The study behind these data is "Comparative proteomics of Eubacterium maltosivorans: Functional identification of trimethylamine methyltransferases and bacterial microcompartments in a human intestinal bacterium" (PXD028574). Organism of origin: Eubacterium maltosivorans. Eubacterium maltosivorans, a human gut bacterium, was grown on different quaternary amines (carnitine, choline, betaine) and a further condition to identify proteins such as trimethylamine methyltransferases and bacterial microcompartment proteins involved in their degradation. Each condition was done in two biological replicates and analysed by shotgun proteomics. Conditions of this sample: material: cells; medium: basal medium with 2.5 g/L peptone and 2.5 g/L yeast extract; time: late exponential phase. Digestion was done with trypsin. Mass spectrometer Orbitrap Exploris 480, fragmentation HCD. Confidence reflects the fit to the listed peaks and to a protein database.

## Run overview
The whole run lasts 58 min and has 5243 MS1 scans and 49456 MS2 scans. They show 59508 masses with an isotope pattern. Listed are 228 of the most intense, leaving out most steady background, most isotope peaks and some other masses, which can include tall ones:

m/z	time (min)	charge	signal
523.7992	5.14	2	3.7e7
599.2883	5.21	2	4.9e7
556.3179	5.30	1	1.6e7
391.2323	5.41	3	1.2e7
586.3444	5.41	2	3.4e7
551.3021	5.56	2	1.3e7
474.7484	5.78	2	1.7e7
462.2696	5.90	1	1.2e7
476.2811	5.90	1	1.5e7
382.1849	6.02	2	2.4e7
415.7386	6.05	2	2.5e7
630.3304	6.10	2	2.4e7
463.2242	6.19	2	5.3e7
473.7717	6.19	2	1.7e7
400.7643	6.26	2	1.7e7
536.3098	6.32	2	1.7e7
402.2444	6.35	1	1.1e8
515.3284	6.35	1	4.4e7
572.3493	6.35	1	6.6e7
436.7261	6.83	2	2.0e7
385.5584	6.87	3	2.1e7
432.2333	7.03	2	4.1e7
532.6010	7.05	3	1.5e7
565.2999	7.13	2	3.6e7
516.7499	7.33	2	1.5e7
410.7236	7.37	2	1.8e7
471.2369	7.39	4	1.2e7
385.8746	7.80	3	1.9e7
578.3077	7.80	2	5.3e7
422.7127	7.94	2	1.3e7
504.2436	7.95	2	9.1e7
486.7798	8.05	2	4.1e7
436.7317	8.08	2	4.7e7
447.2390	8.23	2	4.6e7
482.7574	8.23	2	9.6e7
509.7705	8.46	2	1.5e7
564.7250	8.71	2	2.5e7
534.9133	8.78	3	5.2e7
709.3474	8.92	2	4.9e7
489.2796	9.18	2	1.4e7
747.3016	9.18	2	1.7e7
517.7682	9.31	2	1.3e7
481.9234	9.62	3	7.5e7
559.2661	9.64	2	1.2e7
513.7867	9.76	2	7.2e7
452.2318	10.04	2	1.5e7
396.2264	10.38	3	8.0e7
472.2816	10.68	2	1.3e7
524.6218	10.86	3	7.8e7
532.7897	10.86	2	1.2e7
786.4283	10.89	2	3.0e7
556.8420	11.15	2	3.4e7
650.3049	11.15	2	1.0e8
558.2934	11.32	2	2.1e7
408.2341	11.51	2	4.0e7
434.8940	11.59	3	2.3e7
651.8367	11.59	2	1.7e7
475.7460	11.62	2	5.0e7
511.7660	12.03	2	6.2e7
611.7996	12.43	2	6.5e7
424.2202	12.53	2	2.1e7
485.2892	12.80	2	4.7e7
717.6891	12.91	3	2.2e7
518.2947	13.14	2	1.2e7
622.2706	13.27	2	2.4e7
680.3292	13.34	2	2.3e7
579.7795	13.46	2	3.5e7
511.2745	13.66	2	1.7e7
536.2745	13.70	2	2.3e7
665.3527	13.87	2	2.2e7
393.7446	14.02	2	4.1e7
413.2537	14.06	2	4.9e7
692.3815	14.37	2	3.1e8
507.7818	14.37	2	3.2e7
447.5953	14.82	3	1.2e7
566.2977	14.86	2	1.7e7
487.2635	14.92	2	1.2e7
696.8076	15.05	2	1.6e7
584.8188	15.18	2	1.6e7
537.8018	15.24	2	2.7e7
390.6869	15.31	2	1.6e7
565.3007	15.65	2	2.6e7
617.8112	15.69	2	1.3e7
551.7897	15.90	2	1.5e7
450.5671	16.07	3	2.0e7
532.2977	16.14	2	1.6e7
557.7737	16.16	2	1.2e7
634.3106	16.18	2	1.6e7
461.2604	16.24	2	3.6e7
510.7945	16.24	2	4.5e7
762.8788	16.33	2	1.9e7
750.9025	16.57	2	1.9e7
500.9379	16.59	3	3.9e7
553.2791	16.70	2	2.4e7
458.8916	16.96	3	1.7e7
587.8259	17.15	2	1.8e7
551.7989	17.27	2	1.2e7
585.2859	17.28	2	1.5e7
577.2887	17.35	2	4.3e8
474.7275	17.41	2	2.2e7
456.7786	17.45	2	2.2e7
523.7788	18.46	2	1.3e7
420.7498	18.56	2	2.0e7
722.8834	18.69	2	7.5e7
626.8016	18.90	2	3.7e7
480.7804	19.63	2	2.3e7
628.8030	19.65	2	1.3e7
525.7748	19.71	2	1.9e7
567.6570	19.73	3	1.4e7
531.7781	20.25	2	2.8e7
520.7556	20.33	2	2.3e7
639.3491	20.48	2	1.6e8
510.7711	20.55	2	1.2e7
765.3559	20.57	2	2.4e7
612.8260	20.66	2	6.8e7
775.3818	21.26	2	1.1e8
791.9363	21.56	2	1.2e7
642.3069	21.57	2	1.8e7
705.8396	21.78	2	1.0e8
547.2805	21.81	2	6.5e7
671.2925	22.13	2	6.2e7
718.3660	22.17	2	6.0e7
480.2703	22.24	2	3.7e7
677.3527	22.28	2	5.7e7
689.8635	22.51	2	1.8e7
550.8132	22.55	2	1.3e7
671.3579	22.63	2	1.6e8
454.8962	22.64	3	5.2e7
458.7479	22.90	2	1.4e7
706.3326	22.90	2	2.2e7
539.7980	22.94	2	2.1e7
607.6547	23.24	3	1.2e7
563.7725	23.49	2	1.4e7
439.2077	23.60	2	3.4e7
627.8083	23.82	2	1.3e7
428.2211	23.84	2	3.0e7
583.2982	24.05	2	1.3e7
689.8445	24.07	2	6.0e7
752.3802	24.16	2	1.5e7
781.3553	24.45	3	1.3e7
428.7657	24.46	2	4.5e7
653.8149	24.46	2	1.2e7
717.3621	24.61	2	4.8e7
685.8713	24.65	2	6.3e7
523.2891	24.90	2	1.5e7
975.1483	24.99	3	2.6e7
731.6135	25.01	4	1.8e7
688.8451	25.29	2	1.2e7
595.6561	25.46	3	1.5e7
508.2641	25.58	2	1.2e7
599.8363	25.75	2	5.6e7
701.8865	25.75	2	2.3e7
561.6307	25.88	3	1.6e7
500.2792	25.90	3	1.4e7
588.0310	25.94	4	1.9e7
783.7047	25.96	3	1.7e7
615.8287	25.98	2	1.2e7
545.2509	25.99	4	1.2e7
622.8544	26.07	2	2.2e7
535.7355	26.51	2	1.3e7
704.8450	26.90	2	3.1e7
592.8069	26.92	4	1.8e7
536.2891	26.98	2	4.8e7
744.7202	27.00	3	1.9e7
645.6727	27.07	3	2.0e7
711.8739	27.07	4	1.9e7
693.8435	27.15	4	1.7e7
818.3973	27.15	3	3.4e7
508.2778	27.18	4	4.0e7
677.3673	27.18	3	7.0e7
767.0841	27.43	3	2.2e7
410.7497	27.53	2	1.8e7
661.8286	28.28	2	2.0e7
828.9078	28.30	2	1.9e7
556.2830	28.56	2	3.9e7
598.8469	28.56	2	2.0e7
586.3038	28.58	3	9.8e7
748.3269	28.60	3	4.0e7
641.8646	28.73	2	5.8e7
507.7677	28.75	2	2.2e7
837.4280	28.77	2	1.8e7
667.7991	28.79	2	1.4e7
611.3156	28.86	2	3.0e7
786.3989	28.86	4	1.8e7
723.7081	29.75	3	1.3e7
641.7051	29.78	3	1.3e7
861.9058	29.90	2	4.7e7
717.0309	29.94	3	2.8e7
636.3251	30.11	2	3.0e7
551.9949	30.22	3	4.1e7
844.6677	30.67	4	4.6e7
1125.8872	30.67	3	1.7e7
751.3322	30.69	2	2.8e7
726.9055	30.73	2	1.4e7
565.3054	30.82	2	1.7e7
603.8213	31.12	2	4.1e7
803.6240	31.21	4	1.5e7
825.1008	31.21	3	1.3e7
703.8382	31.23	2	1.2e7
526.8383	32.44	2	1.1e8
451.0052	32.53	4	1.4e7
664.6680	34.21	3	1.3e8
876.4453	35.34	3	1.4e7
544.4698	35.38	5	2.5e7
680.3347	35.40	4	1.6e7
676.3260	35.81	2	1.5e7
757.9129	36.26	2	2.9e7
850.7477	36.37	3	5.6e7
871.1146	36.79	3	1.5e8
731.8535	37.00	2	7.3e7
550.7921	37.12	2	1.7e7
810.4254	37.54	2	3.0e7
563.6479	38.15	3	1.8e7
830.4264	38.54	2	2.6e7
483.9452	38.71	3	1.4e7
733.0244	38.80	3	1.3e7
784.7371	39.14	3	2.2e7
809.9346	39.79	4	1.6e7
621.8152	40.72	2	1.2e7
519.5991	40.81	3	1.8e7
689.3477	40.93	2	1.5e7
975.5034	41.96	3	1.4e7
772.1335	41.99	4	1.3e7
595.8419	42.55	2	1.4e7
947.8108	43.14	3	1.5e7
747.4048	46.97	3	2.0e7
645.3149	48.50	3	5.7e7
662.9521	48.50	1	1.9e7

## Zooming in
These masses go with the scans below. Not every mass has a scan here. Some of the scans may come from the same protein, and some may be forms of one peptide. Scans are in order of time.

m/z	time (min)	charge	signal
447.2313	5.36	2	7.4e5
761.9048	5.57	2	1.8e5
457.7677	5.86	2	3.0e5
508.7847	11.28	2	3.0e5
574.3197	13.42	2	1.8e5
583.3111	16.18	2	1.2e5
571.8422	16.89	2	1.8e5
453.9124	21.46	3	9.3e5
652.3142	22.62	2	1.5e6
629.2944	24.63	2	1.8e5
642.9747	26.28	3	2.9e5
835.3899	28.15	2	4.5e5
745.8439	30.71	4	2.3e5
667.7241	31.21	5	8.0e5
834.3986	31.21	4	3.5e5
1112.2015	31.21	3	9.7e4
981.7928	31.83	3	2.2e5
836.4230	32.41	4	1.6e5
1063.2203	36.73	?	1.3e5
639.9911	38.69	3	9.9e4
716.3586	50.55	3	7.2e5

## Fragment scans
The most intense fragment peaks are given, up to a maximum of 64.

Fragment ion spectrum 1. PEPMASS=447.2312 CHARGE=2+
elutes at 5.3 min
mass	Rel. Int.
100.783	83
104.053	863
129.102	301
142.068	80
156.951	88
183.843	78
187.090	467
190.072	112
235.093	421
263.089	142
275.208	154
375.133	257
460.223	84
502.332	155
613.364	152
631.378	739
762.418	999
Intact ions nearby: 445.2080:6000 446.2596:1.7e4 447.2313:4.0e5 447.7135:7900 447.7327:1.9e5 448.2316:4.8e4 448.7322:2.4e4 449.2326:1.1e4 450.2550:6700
Fragment assignments:
275.208	y2 +KK
502.332	y4 +NI
631.378	y5 +E
762.418	y6 +M
263.089	b2 +MM
129.102	y1-H2O
613.364	y5-H2O
235.093	a2
375.133	int(MEN)
104.053	M immonium
Top candidate: MMENIKK
Estimated confidence: 99%
Lower-ranked matches: n/a
Protein: NIF system FeS cluster assembly NifU N-terminal domain-containing protein (CPZ25_016670, A0A4P9CB76)

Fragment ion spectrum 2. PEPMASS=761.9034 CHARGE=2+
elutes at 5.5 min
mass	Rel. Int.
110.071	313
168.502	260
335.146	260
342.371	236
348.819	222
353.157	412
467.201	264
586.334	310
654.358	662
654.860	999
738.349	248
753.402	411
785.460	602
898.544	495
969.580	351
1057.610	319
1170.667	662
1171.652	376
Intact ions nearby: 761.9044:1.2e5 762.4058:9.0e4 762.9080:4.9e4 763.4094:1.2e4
Fragment assignments:
785.460	y8
898.544	y9 +L
969.580	y10 +A
1170.667	y12 +NS
654.358	y13²⁺ +H
353.157	b3 +SQH
467.201	b4 +N
738.349	b7 +SAL
335.146	b3-H2O
753.402	precursor-NH3²⁺
110.071	H immonium
654.860	y13²⁺ iso1
Top candidate: SQHNSALGPTKGGLR
Estimated confidence: 90%
Lower-ranked matches: n/a
Protein: Glutamate dehydrogenase (CPZ25_017985, A0A4P9CEG8)

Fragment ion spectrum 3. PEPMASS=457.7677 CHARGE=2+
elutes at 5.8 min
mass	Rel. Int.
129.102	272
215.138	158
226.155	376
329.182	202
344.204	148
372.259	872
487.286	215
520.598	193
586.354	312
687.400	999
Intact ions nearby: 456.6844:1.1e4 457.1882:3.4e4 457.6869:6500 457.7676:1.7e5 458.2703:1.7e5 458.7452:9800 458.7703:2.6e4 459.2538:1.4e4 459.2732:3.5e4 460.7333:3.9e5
Fragment assignments:
372.259	y3 +PKK
487.286	y4 +D
586.354	y5 +V
687.400	y6 +T
344.204	y6²⁺
329.182	b4
129.102	y1-H2O
215.138	int(IT)
226.155	int(PK)
Top candidate: GGITVDPKK
Estimated confidence: 99%
Lower-ranked matches: n/a
Protein: Glutamate dehydrogenase (CPZ25_017985, A0A4P9CEG8)

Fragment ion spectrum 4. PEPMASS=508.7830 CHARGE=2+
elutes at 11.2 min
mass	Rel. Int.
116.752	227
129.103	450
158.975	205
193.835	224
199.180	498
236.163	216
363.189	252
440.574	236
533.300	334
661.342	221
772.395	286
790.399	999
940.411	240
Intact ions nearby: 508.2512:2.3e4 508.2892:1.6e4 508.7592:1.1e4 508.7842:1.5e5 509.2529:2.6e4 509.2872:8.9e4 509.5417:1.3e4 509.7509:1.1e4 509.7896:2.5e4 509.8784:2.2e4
Fragment assignments:
363.189	y3 +SEK
533.300	y5 +GI
661.342	y6 +Q
790.399	y7 +E
129.103	y1-H2O
772.395	y7-H2O
199.180	a2
Top candidate: LLEQGISEK
Estimated confidence: 99%
Lower-ranked matches: n/a
Protein: MoxR family ATPase (CPZ25_010620, A0A4P9C8E0)

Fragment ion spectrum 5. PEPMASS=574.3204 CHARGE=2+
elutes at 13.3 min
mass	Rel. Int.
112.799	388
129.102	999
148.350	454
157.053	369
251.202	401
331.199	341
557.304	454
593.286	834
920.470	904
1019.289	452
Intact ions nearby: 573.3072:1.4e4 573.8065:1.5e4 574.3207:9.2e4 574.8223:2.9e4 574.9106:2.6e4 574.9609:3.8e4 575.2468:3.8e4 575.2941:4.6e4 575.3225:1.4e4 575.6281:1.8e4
Fragment assignments:
593.286	y5
920.470	y8 +IDV
129.102	y1-H2O
Top candidate: KVIDVPGYEK
Estimated confidence: 60%
Lower-ranked matches: none of these - 40%
Protein: MoxR family ATPase (CPZ25_010620, A0A4P9C8E0), if the peptide is right

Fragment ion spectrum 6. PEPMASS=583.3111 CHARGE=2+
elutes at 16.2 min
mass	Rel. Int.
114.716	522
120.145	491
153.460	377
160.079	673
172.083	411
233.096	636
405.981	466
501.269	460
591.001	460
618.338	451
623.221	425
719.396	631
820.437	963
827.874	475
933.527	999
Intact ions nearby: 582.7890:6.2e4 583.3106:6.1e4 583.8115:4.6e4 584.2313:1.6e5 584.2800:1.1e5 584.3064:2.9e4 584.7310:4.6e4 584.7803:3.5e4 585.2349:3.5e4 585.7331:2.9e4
Fragment assignments:
719.396	y6
820.437	y7 +T
933.527	y8 +I
233.096	b2 +MT
Top candidate: MTITTTIQEK
Estimated confidence: 90%
Lower-ranked matches: n/a
Protein: Anti-sigma factor antagonist (CPZ25_002165, A0A4P9C6F2)

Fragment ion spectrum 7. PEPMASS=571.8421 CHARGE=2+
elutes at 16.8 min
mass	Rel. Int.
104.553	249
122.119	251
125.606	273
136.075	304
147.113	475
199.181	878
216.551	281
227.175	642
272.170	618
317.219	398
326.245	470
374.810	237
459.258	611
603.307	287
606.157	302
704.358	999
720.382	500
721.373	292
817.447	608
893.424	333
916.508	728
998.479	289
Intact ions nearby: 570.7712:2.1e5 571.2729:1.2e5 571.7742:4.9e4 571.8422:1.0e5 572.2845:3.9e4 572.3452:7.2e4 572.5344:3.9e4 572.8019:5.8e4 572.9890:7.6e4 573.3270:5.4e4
Fragment assignments:
147.113	y1 +K
459.258	y5
603.307	y7 +GS
704.358	y8 +T
817.447	y9 +I
916.508	y10 +V
227.175	b2 +II
326.245	b3 +V
199.181	a2
Top candidate: IIVITGSPGTGK
Estimated confidence: 99%
Lower-ranked matches: n/a
Protein: AAA family ATPase (CPZ25_016030, A0A4P9CAX4)

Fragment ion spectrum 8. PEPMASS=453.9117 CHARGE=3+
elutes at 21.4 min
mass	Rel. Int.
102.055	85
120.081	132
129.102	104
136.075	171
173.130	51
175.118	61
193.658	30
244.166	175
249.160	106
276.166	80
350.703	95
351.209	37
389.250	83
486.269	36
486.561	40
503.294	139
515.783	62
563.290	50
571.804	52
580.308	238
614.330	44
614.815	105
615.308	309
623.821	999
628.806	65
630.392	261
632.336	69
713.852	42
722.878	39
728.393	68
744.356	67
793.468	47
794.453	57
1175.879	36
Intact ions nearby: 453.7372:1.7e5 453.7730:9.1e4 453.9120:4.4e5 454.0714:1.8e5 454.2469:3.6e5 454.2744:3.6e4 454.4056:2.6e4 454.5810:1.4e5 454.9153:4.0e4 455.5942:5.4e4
Fragment assignments:
175.118	y1 +R
276.166	y2 +T
389.250	y3 +L
503.294	y4 +N
632.336	y5 +E
515.783	y8²⁺ +REL
580.308	y9²⁺ +E
623.821	y10²⁺ +S
486.269	b4
615.308	b5 +E
728.393	b6 +L
614.330	y5-H2O
614.815	y10-H2O²⁺
173.130	a2
102.055	E immonium
Top candidate: LSERELENLTR
Estimated confidence: 99%
Lower-ranked matches: n/a
Protein: Glutamate dehydrogenase (CPZ25_017985, A0A4P9CEG8)

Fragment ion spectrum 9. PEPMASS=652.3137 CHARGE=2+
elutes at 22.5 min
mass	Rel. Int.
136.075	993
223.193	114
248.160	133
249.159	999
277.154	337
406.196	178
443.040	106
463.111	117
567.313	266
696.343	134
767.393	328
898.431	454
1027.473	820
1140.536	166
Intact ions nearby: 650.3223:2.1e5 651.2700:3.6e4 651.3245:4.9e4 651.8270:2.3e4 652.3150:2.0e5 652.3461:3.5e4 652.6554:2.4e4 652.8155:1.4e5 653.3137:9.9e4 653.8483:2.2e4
Fragment assignments:
248.160	y2 +TK
567.313	y5 +GYV
767.393	y7 +AE
898.431	y8 +M
1027.473	y9 +E
277.154	b2 +YL
406.196	b3 +E
249.159	a2
136.075	Y immonium
Top candidate: YLEMAEGYVTK
Estimated confidence: 99%
Lower-ranked matches: n/a
Protein: NIF system FeS cluster assembly NifU N-terminal domain-containing protein (CPZ25_016670, A0A4P9CB76)

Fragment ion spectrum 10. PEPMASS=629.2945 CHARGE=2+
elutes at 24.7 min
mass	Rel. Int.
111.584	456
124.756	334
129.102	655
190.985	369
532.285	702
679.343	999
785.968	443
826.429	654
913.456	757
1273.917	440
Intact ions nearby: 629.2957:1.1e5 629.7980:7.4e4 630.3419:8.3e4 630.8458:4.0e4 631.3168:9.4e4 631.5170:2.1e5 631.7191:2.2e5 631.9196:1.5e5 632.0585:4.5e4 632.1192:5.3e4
Fragment assignments:
532.285	y5
679.343	y6 +F
826.429	y7 +F
913.456	y8 +S
Top candidate: DASASFFGVNSR
Estimated confidence: 90%
Lower-ranked matches: n/a
Protein: Carbohydrate kinase (CPZ25_015145, A0A4P9CAI8)

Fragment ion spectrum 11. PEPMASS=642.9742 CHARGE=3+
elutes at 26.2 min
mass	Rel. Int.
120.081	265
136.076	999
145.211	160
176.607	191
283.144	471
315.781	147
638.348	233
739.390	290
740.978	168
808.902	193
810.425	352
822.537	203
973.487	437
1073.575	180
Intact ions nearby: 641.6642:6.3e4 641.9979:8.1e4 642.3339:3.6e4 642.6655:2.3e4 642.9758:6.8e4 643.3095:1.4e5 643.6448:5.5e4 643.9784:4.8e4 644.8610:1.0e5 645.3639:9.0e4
Fragment assignments:
638.348	y5
739.390	y6 +T
810.425	y7 +A
973.487	y8 +Y
283.144	a2
120.081	F immonium
136.076	Y immonium
Top candidate: YFGQETEVYATFSKEK
Estimated confidence: 90%
Lower-ranked matches: n/a
Protein: Ribosome hibernation promoting factor (raiA, A0A4P9CE77)

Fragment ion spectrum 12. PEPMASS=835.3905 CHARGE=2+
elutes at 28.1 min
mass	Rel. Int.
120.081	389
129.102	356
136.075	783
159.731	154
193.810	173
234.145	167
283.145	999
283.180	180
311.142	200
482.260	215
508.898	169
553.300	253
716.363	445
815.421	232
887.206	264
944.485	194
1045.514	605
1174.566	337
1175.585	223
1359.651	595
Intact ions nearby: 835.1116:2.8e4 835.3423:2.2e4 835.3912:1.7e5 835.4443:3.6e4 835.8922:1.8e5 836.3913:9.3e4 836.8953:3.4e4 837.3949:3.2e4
Against scan 11, this peptide measures about 257.13 Da lighter. Moved by the same mass: scan 11's y6 to 482.260 (y4 here), y7 to 553.300 (y5 here), y8 to 716.363 (y6 here).
Fragment assignments:
234.145	y2 +SK
482.260	y4 +TF
553.300	y5 +A
716.363	y6 +Y
815.421	y7 +V
944.485	y8 +E
1045.514	y9 +T
1174.566	y10 +E
1359.651	y12 +GQ
311.142	b2 +YF
129.102	y1-H2O
283.145	a2
120.081	F immonium
136.075	Y immonium
Top candidate: YFGQETEVYATFSK
Estimated confidence: 99%
Lower-ranked matches: n/a
Protein: Ribosome hibernation promoting factor (raiA, A0A4P9CE77)

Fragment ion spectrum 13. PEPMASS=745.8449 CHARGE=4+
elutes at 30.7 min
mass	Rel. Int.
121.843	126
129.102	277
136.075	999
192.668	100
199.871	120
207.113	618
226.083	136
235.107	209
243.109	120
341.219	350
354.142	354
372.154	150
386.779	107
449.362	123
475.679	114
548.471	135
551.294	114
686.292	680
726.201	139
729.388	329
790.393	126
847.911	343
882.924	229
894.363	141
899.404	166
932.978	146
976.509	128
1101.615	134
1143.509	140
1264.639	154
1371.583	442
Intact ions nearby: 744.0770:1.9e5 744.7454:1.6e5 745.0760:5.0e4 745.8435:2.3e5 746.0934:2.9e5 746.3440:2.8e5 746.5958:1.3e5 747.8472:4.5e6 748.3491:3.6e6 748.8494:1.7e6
Fragment assignments:
341.219	y3 +PPK
1143.509	y9
1371.583	y11 +PM
686.292	y11²⁺
235.107	b2 +YA
129.102	y1-H2O
207.113	a2
136.075	Y immonium
Top candidate: YAEEALKYNLDGLEPMEDYEEHPPK
Estimated confidence: 60%
Lower-ranked matches: none of these - 40%
Protein: Ribosome hibernation promoting factor (raiA, A0A4P9CE77), if the peptide is right

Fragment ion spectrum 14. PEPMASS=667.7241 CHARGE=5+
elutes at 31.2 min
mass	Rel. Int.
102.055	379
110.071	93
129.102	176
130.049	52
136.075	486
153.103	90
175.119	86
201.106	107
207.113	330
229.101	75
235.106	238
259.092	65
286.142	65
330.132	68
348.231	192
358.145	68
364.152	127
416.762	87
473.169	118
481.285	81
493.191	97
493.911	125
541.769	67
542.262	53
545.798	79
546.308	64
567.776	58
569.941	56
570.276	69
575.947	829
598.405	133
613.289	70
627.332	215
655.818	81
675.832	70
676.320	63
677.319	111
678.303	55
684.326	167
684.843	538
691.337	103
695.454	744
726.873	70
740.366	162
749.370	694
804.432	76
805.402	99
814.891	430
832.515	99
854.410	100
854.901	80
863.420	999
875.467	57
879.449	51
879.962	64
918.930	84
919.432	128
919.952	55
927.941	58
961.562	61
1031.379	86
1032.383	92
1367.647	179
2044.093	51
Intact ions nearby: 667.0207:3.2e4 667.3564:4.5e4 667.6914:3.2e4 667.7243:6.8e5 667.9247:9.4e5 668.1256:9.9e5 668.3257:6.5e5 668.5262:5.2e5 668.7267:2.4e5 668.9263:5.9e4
Fragment assignments:
175.119	y1 +R
598.405	y5
695.454	y6 +P
348.231	y6²⁺
832.515	y7 +H
416.762	y7²⁺
961.562	y8 +E
481.285	y8²⁺
545.798	y9²⁺ +E
627.332	y10²⁺ +Y
684.843	y11²⁺ +D
749.370	y12²⁺ +E
814.891	y13²⁺ +M
863.420	y14²⁺ +P
575.947	y14³⁺
927.941	y15²⁺ +E
235.106	b2 +YA
364.152	b3 +E
493.191	b4 +E
677.319	b6 +AL
805.402	b7 +K
541.769	b9²⁺ +YN
655.818	b11²⁺ +LD
1367.647	b12 +G
684.326	b12²⁺
919.432	b16²⁺
675.832	y11-H2O²⁺
740.366	y12-H2O²⁺
854.410	y14-H2O²⁺
854.901	y14-NH3²⁺
918.930	y15-H2O²⁺
207.113	a2
201.106	int(PM-CO)
229.101	int(PM)
259.092	int(EE)
286.142	int(LDG)
330.132	int(AEE)
358.145	int(EPM)
473.169	int(PMED)
102.055	E immonium
110.071	H immonium
136.075	Y immonium
Top candidate: YAEEALKYNLDGLEPMEDYEEHPPKVVR
Estimated confidence: 99%
Lower-ranked matches: n/a
Protein: Ribosome hibernation promoting factor (raiA, A0A4P9CE77)

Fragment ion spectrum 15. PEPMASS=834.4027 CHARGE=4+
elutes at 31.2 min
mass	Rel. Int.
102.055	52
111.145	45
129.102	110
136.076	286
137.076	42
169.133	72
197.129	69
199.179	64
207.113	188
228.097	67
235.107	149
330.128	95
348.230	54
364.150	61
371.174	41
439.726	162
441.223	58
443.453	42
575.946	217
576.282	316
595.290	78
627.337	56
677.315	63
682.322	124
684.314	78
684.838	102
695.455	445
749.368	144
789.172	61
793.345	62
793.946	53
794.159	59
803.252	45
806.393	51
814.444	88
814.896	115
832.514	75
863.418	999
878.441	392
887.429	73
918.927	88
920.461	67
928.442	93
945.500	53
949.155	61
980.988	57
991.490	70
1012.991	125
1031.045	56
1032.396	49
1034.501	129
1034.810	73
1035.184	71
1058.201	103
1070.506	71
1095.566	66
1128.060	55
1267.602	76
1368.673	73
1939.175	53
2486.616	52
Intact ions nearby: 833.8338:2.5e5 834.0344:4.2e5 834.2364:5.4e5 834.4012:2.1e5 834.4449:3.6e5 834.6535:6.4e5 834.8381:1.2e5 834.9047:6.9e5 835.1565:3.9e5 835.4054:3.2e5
The same neutral mass as scan 14, at another charge and at about the same time. Recurring here: scan 14's y6²⁺, y7, y10²⁺, y11²⁺, y12²⁺, y13²⁺, y14²⁺ and y14³⁺.
Fragment assignments:
695.455	y6
348.230	y6²⁺
832.514	y7 +H
627.337	y10²⁺ +YEE
1368.673	y11 +D
684.838	y11²⁺
749.368	y12²⁺ +E
814.896	y13²⁺ +M
863.418	y14²⁺ +P
575.946	y14³⁺
1012.991	y17²⁺ +GLE
1070.506	y18²⁺ +D
235.107	b2 +YA
364.150	b3 +E
677.315	b6 +EAL
684.314	b12²⁺
918.927	y15-H2O²⁺
207.113	a2
330.128	int(AEE)
102.055	E immonium
136.076	Y immonium
576.282	y14³⁺ iso1
Top candidate: YAEEALKYNLDGLEPMEDYEEHPPKVVR
Estimated confidence: 90%
Lower-ranked matches: n/a
Protein: Ribosome hibernation promoting factor (raiA, A0A4P9CE77)

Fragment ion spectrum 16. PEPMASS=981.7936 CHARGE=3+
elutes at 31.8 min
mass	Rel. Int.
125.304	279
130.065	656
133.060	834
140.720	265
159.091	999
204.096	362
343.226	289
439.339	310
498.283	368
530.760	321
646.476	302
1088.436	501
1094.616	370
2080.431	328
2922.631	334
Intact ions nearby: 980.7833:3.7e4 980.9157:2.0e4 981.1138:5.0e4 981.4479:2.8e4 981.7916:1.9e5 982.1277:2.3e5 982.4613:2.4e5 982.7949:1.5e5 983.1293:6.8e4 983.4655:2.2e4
Fragment assignments:
133.060	y1 +N
204.096	y2 +A
498.283	b9²⁺
1094.616	b10 +V
159.091	W immonium
Top candidate: VSVKNPELQVEGGEPQEVEENFDWAN
Estimated confidence: 60%
Lower-ranked matches: none of these - 40%
Protein: Serine acetyltransferase (CPZ25_005135, A0A4P9C5J0), if the peptide is right

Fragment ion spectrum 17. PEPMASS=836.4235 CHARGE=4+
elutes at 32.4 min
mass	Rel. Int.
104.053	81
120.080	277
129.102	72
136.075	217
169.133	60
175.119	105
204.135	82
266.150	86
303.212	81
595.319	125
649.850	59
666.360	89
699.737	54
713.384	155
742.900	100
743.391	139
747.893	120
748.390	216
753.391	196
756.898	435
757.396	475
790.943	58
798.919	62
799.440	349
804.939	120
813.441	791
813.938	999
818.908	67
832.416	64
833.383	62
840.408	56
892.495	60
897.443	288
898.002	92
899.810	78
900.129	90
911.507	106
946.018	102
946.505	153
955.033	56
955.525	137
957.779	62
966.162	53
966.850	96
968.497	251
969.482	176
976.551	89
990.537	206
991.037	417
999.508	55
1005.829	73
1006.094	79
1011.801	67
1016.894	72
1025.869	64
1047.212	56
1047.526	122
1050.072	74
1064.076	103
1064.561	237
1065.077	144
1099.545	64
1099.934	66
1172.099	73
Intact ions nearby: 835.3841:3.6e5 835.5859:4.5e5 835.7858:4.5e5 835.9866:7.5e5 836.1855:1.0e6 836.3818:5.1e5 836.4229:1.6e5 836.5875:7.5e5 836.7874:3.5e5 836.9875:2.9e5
Fragment assignments: none
Top candidate: unassigned

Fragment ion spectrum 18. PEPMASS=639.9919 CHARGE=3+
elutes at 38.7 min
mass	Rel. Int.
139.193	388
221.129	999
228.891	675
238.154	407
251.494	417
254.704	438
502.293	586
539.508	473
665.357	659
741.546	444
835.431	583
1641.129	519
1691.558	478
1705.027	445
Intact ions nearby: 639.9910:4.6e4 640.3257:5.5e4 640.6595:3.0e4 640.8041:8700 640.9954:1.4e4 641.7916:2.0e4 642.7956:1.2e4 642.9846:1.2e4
Fragment assignments:
502.293	y4
665.357	y5 +Y
835.431	y13²⁺
221.129	a2
Top candidate: TFDQYEKEIVYDVIR
Estimated confidence: 60%
Lower-ranked matches: none of these - 40%
Protein: MoxR family ATPase (CPZ25_010620, A0A4P9C8E0), if the peptide is right

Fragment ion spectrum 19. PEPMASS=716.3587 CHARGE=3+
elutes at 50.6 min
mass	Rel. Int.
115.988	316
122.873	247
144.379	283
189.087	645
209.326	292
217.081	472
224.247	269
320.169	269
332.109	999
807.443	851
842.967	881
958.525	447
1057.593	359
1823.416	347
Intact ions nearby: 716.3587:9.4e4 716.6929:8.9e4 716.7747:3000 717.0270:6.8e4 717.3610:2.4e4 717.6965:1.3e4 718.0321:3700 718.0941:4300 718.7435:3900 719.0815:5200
Fragment assignments:
958.525	y8
1057.593	y9 +V
807.443	y15²⁺
842.967	y16²⁺ +A
217.081	b2 +SE
332.109	b3 +D
189.087	a2
Top candidate: SEDMAGSIEAVVDKLEGQLR
Estimated confidence: 90%
Lower-ranked matches: n/a
Protein: Ribosome hibernation promoting factor (raiA, A0A4P9CE77)

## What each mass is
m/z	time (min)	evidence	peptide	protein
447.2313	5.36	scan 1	MMENIKK	NIF system FeS cluster assembly NifU N-terminal domain-containing protein (A0A4P9CB76)
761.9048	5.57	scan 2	SQHNSALGPTKGGLR	Glutamate dehydrogenase (A0A4P9CEG8)
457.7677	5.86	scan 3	GGITVDPKK	Glutamate dehydrogenase (A0A4P9CEG8)
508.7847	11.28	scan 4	LLEQGISEK	MoxR family ATPase (A0A4P9C8E0)
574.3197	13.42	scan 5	KVIDVPGYEK (uncertain)	MoxR family ATPase (A0A4P9C8E0), if the peptide is right
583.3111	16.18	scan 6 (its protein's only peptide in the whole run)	MTITTTIQEK	Anti-sigma factor antagonist (A0A4P9C6F2) (rests on one peptide)
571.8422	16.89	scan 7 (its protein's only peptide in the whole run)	IIVITGSPGTGK	AAA family ATPase (A0A4P9CAX4) (rests on one peptide)
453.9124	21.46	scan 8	LSERELENLTR	Glutamate dehydrogenase (A0A4P9CEG8)
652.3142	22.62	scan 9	YLEMAEGYVTK	NIF system FeS cluster assembly NifU N-terminal domain-containing protein (A0A4P9CB76)
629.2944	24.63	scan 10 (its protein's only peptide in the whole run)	DASASFFGVNSR	Carbohydrate kinase (A0A4P9CAI8) (rests on one peptide)
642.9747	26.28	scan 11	YFGQETEVYATFSKEK	raiA
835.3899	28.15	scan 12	YFGQETEVYATFSK	raiA
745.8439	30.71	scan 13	YAEEALKYNLDGLEPMEDYEEHPPK (uncertain)	raiA, if the peptide is right
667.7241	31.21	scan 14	YAEEALKYNLDGLEPMEDYEEHPPKVVR	raiA
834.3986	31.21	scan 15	YAEEALKYNLDGLEPMEDYEEHPPKVVR	raiA
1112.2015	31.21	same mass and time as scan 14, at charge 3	YAEEALKYNLDGLEPMEDYEEHPPKVVR	raiA
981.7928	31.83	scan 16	VSVKNPELQVEGGEPQEVEENFDWAN (uncertain)	Serine acetyltransferase (A0A4P9C5J0), if the peptide is right
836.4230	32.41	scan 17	unlabelled	-
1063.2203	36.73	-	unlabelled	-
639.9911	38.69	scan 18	TFDQYEKEIVYDVIR (uncertain)	MoxR family ATPase (A0A4P9C8E0), if the peptide is right
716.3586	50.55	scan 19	SEDMAGSIEAVVDKLEGQLR	raiA

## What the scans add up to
- Scans 1 and 9: 2 peptides of NIF system FeS cluster assembly NifU N-terminal domain-containing protein (CPZ25_016670, A0A4P9CB76). These scans cover residues 164-174 and 194-200 of its 230 residues.
- Scans 2, 3 and 8: 3 peptides of Glutamate dehydrogenase (CPZ25_017985, A0A4P9CEG8). These scans cover residues 59-73 and 106-125 of its 416 residues.
- Scans 11, 12, 14, 15 and 19: 4 peptides of Ribosome hibernation promoting factor (raiA, A0A4P9CE77). These scans cover residues 30-45, 67-86 and 96-123 of its 177 residues. Scan 13 may belong here too.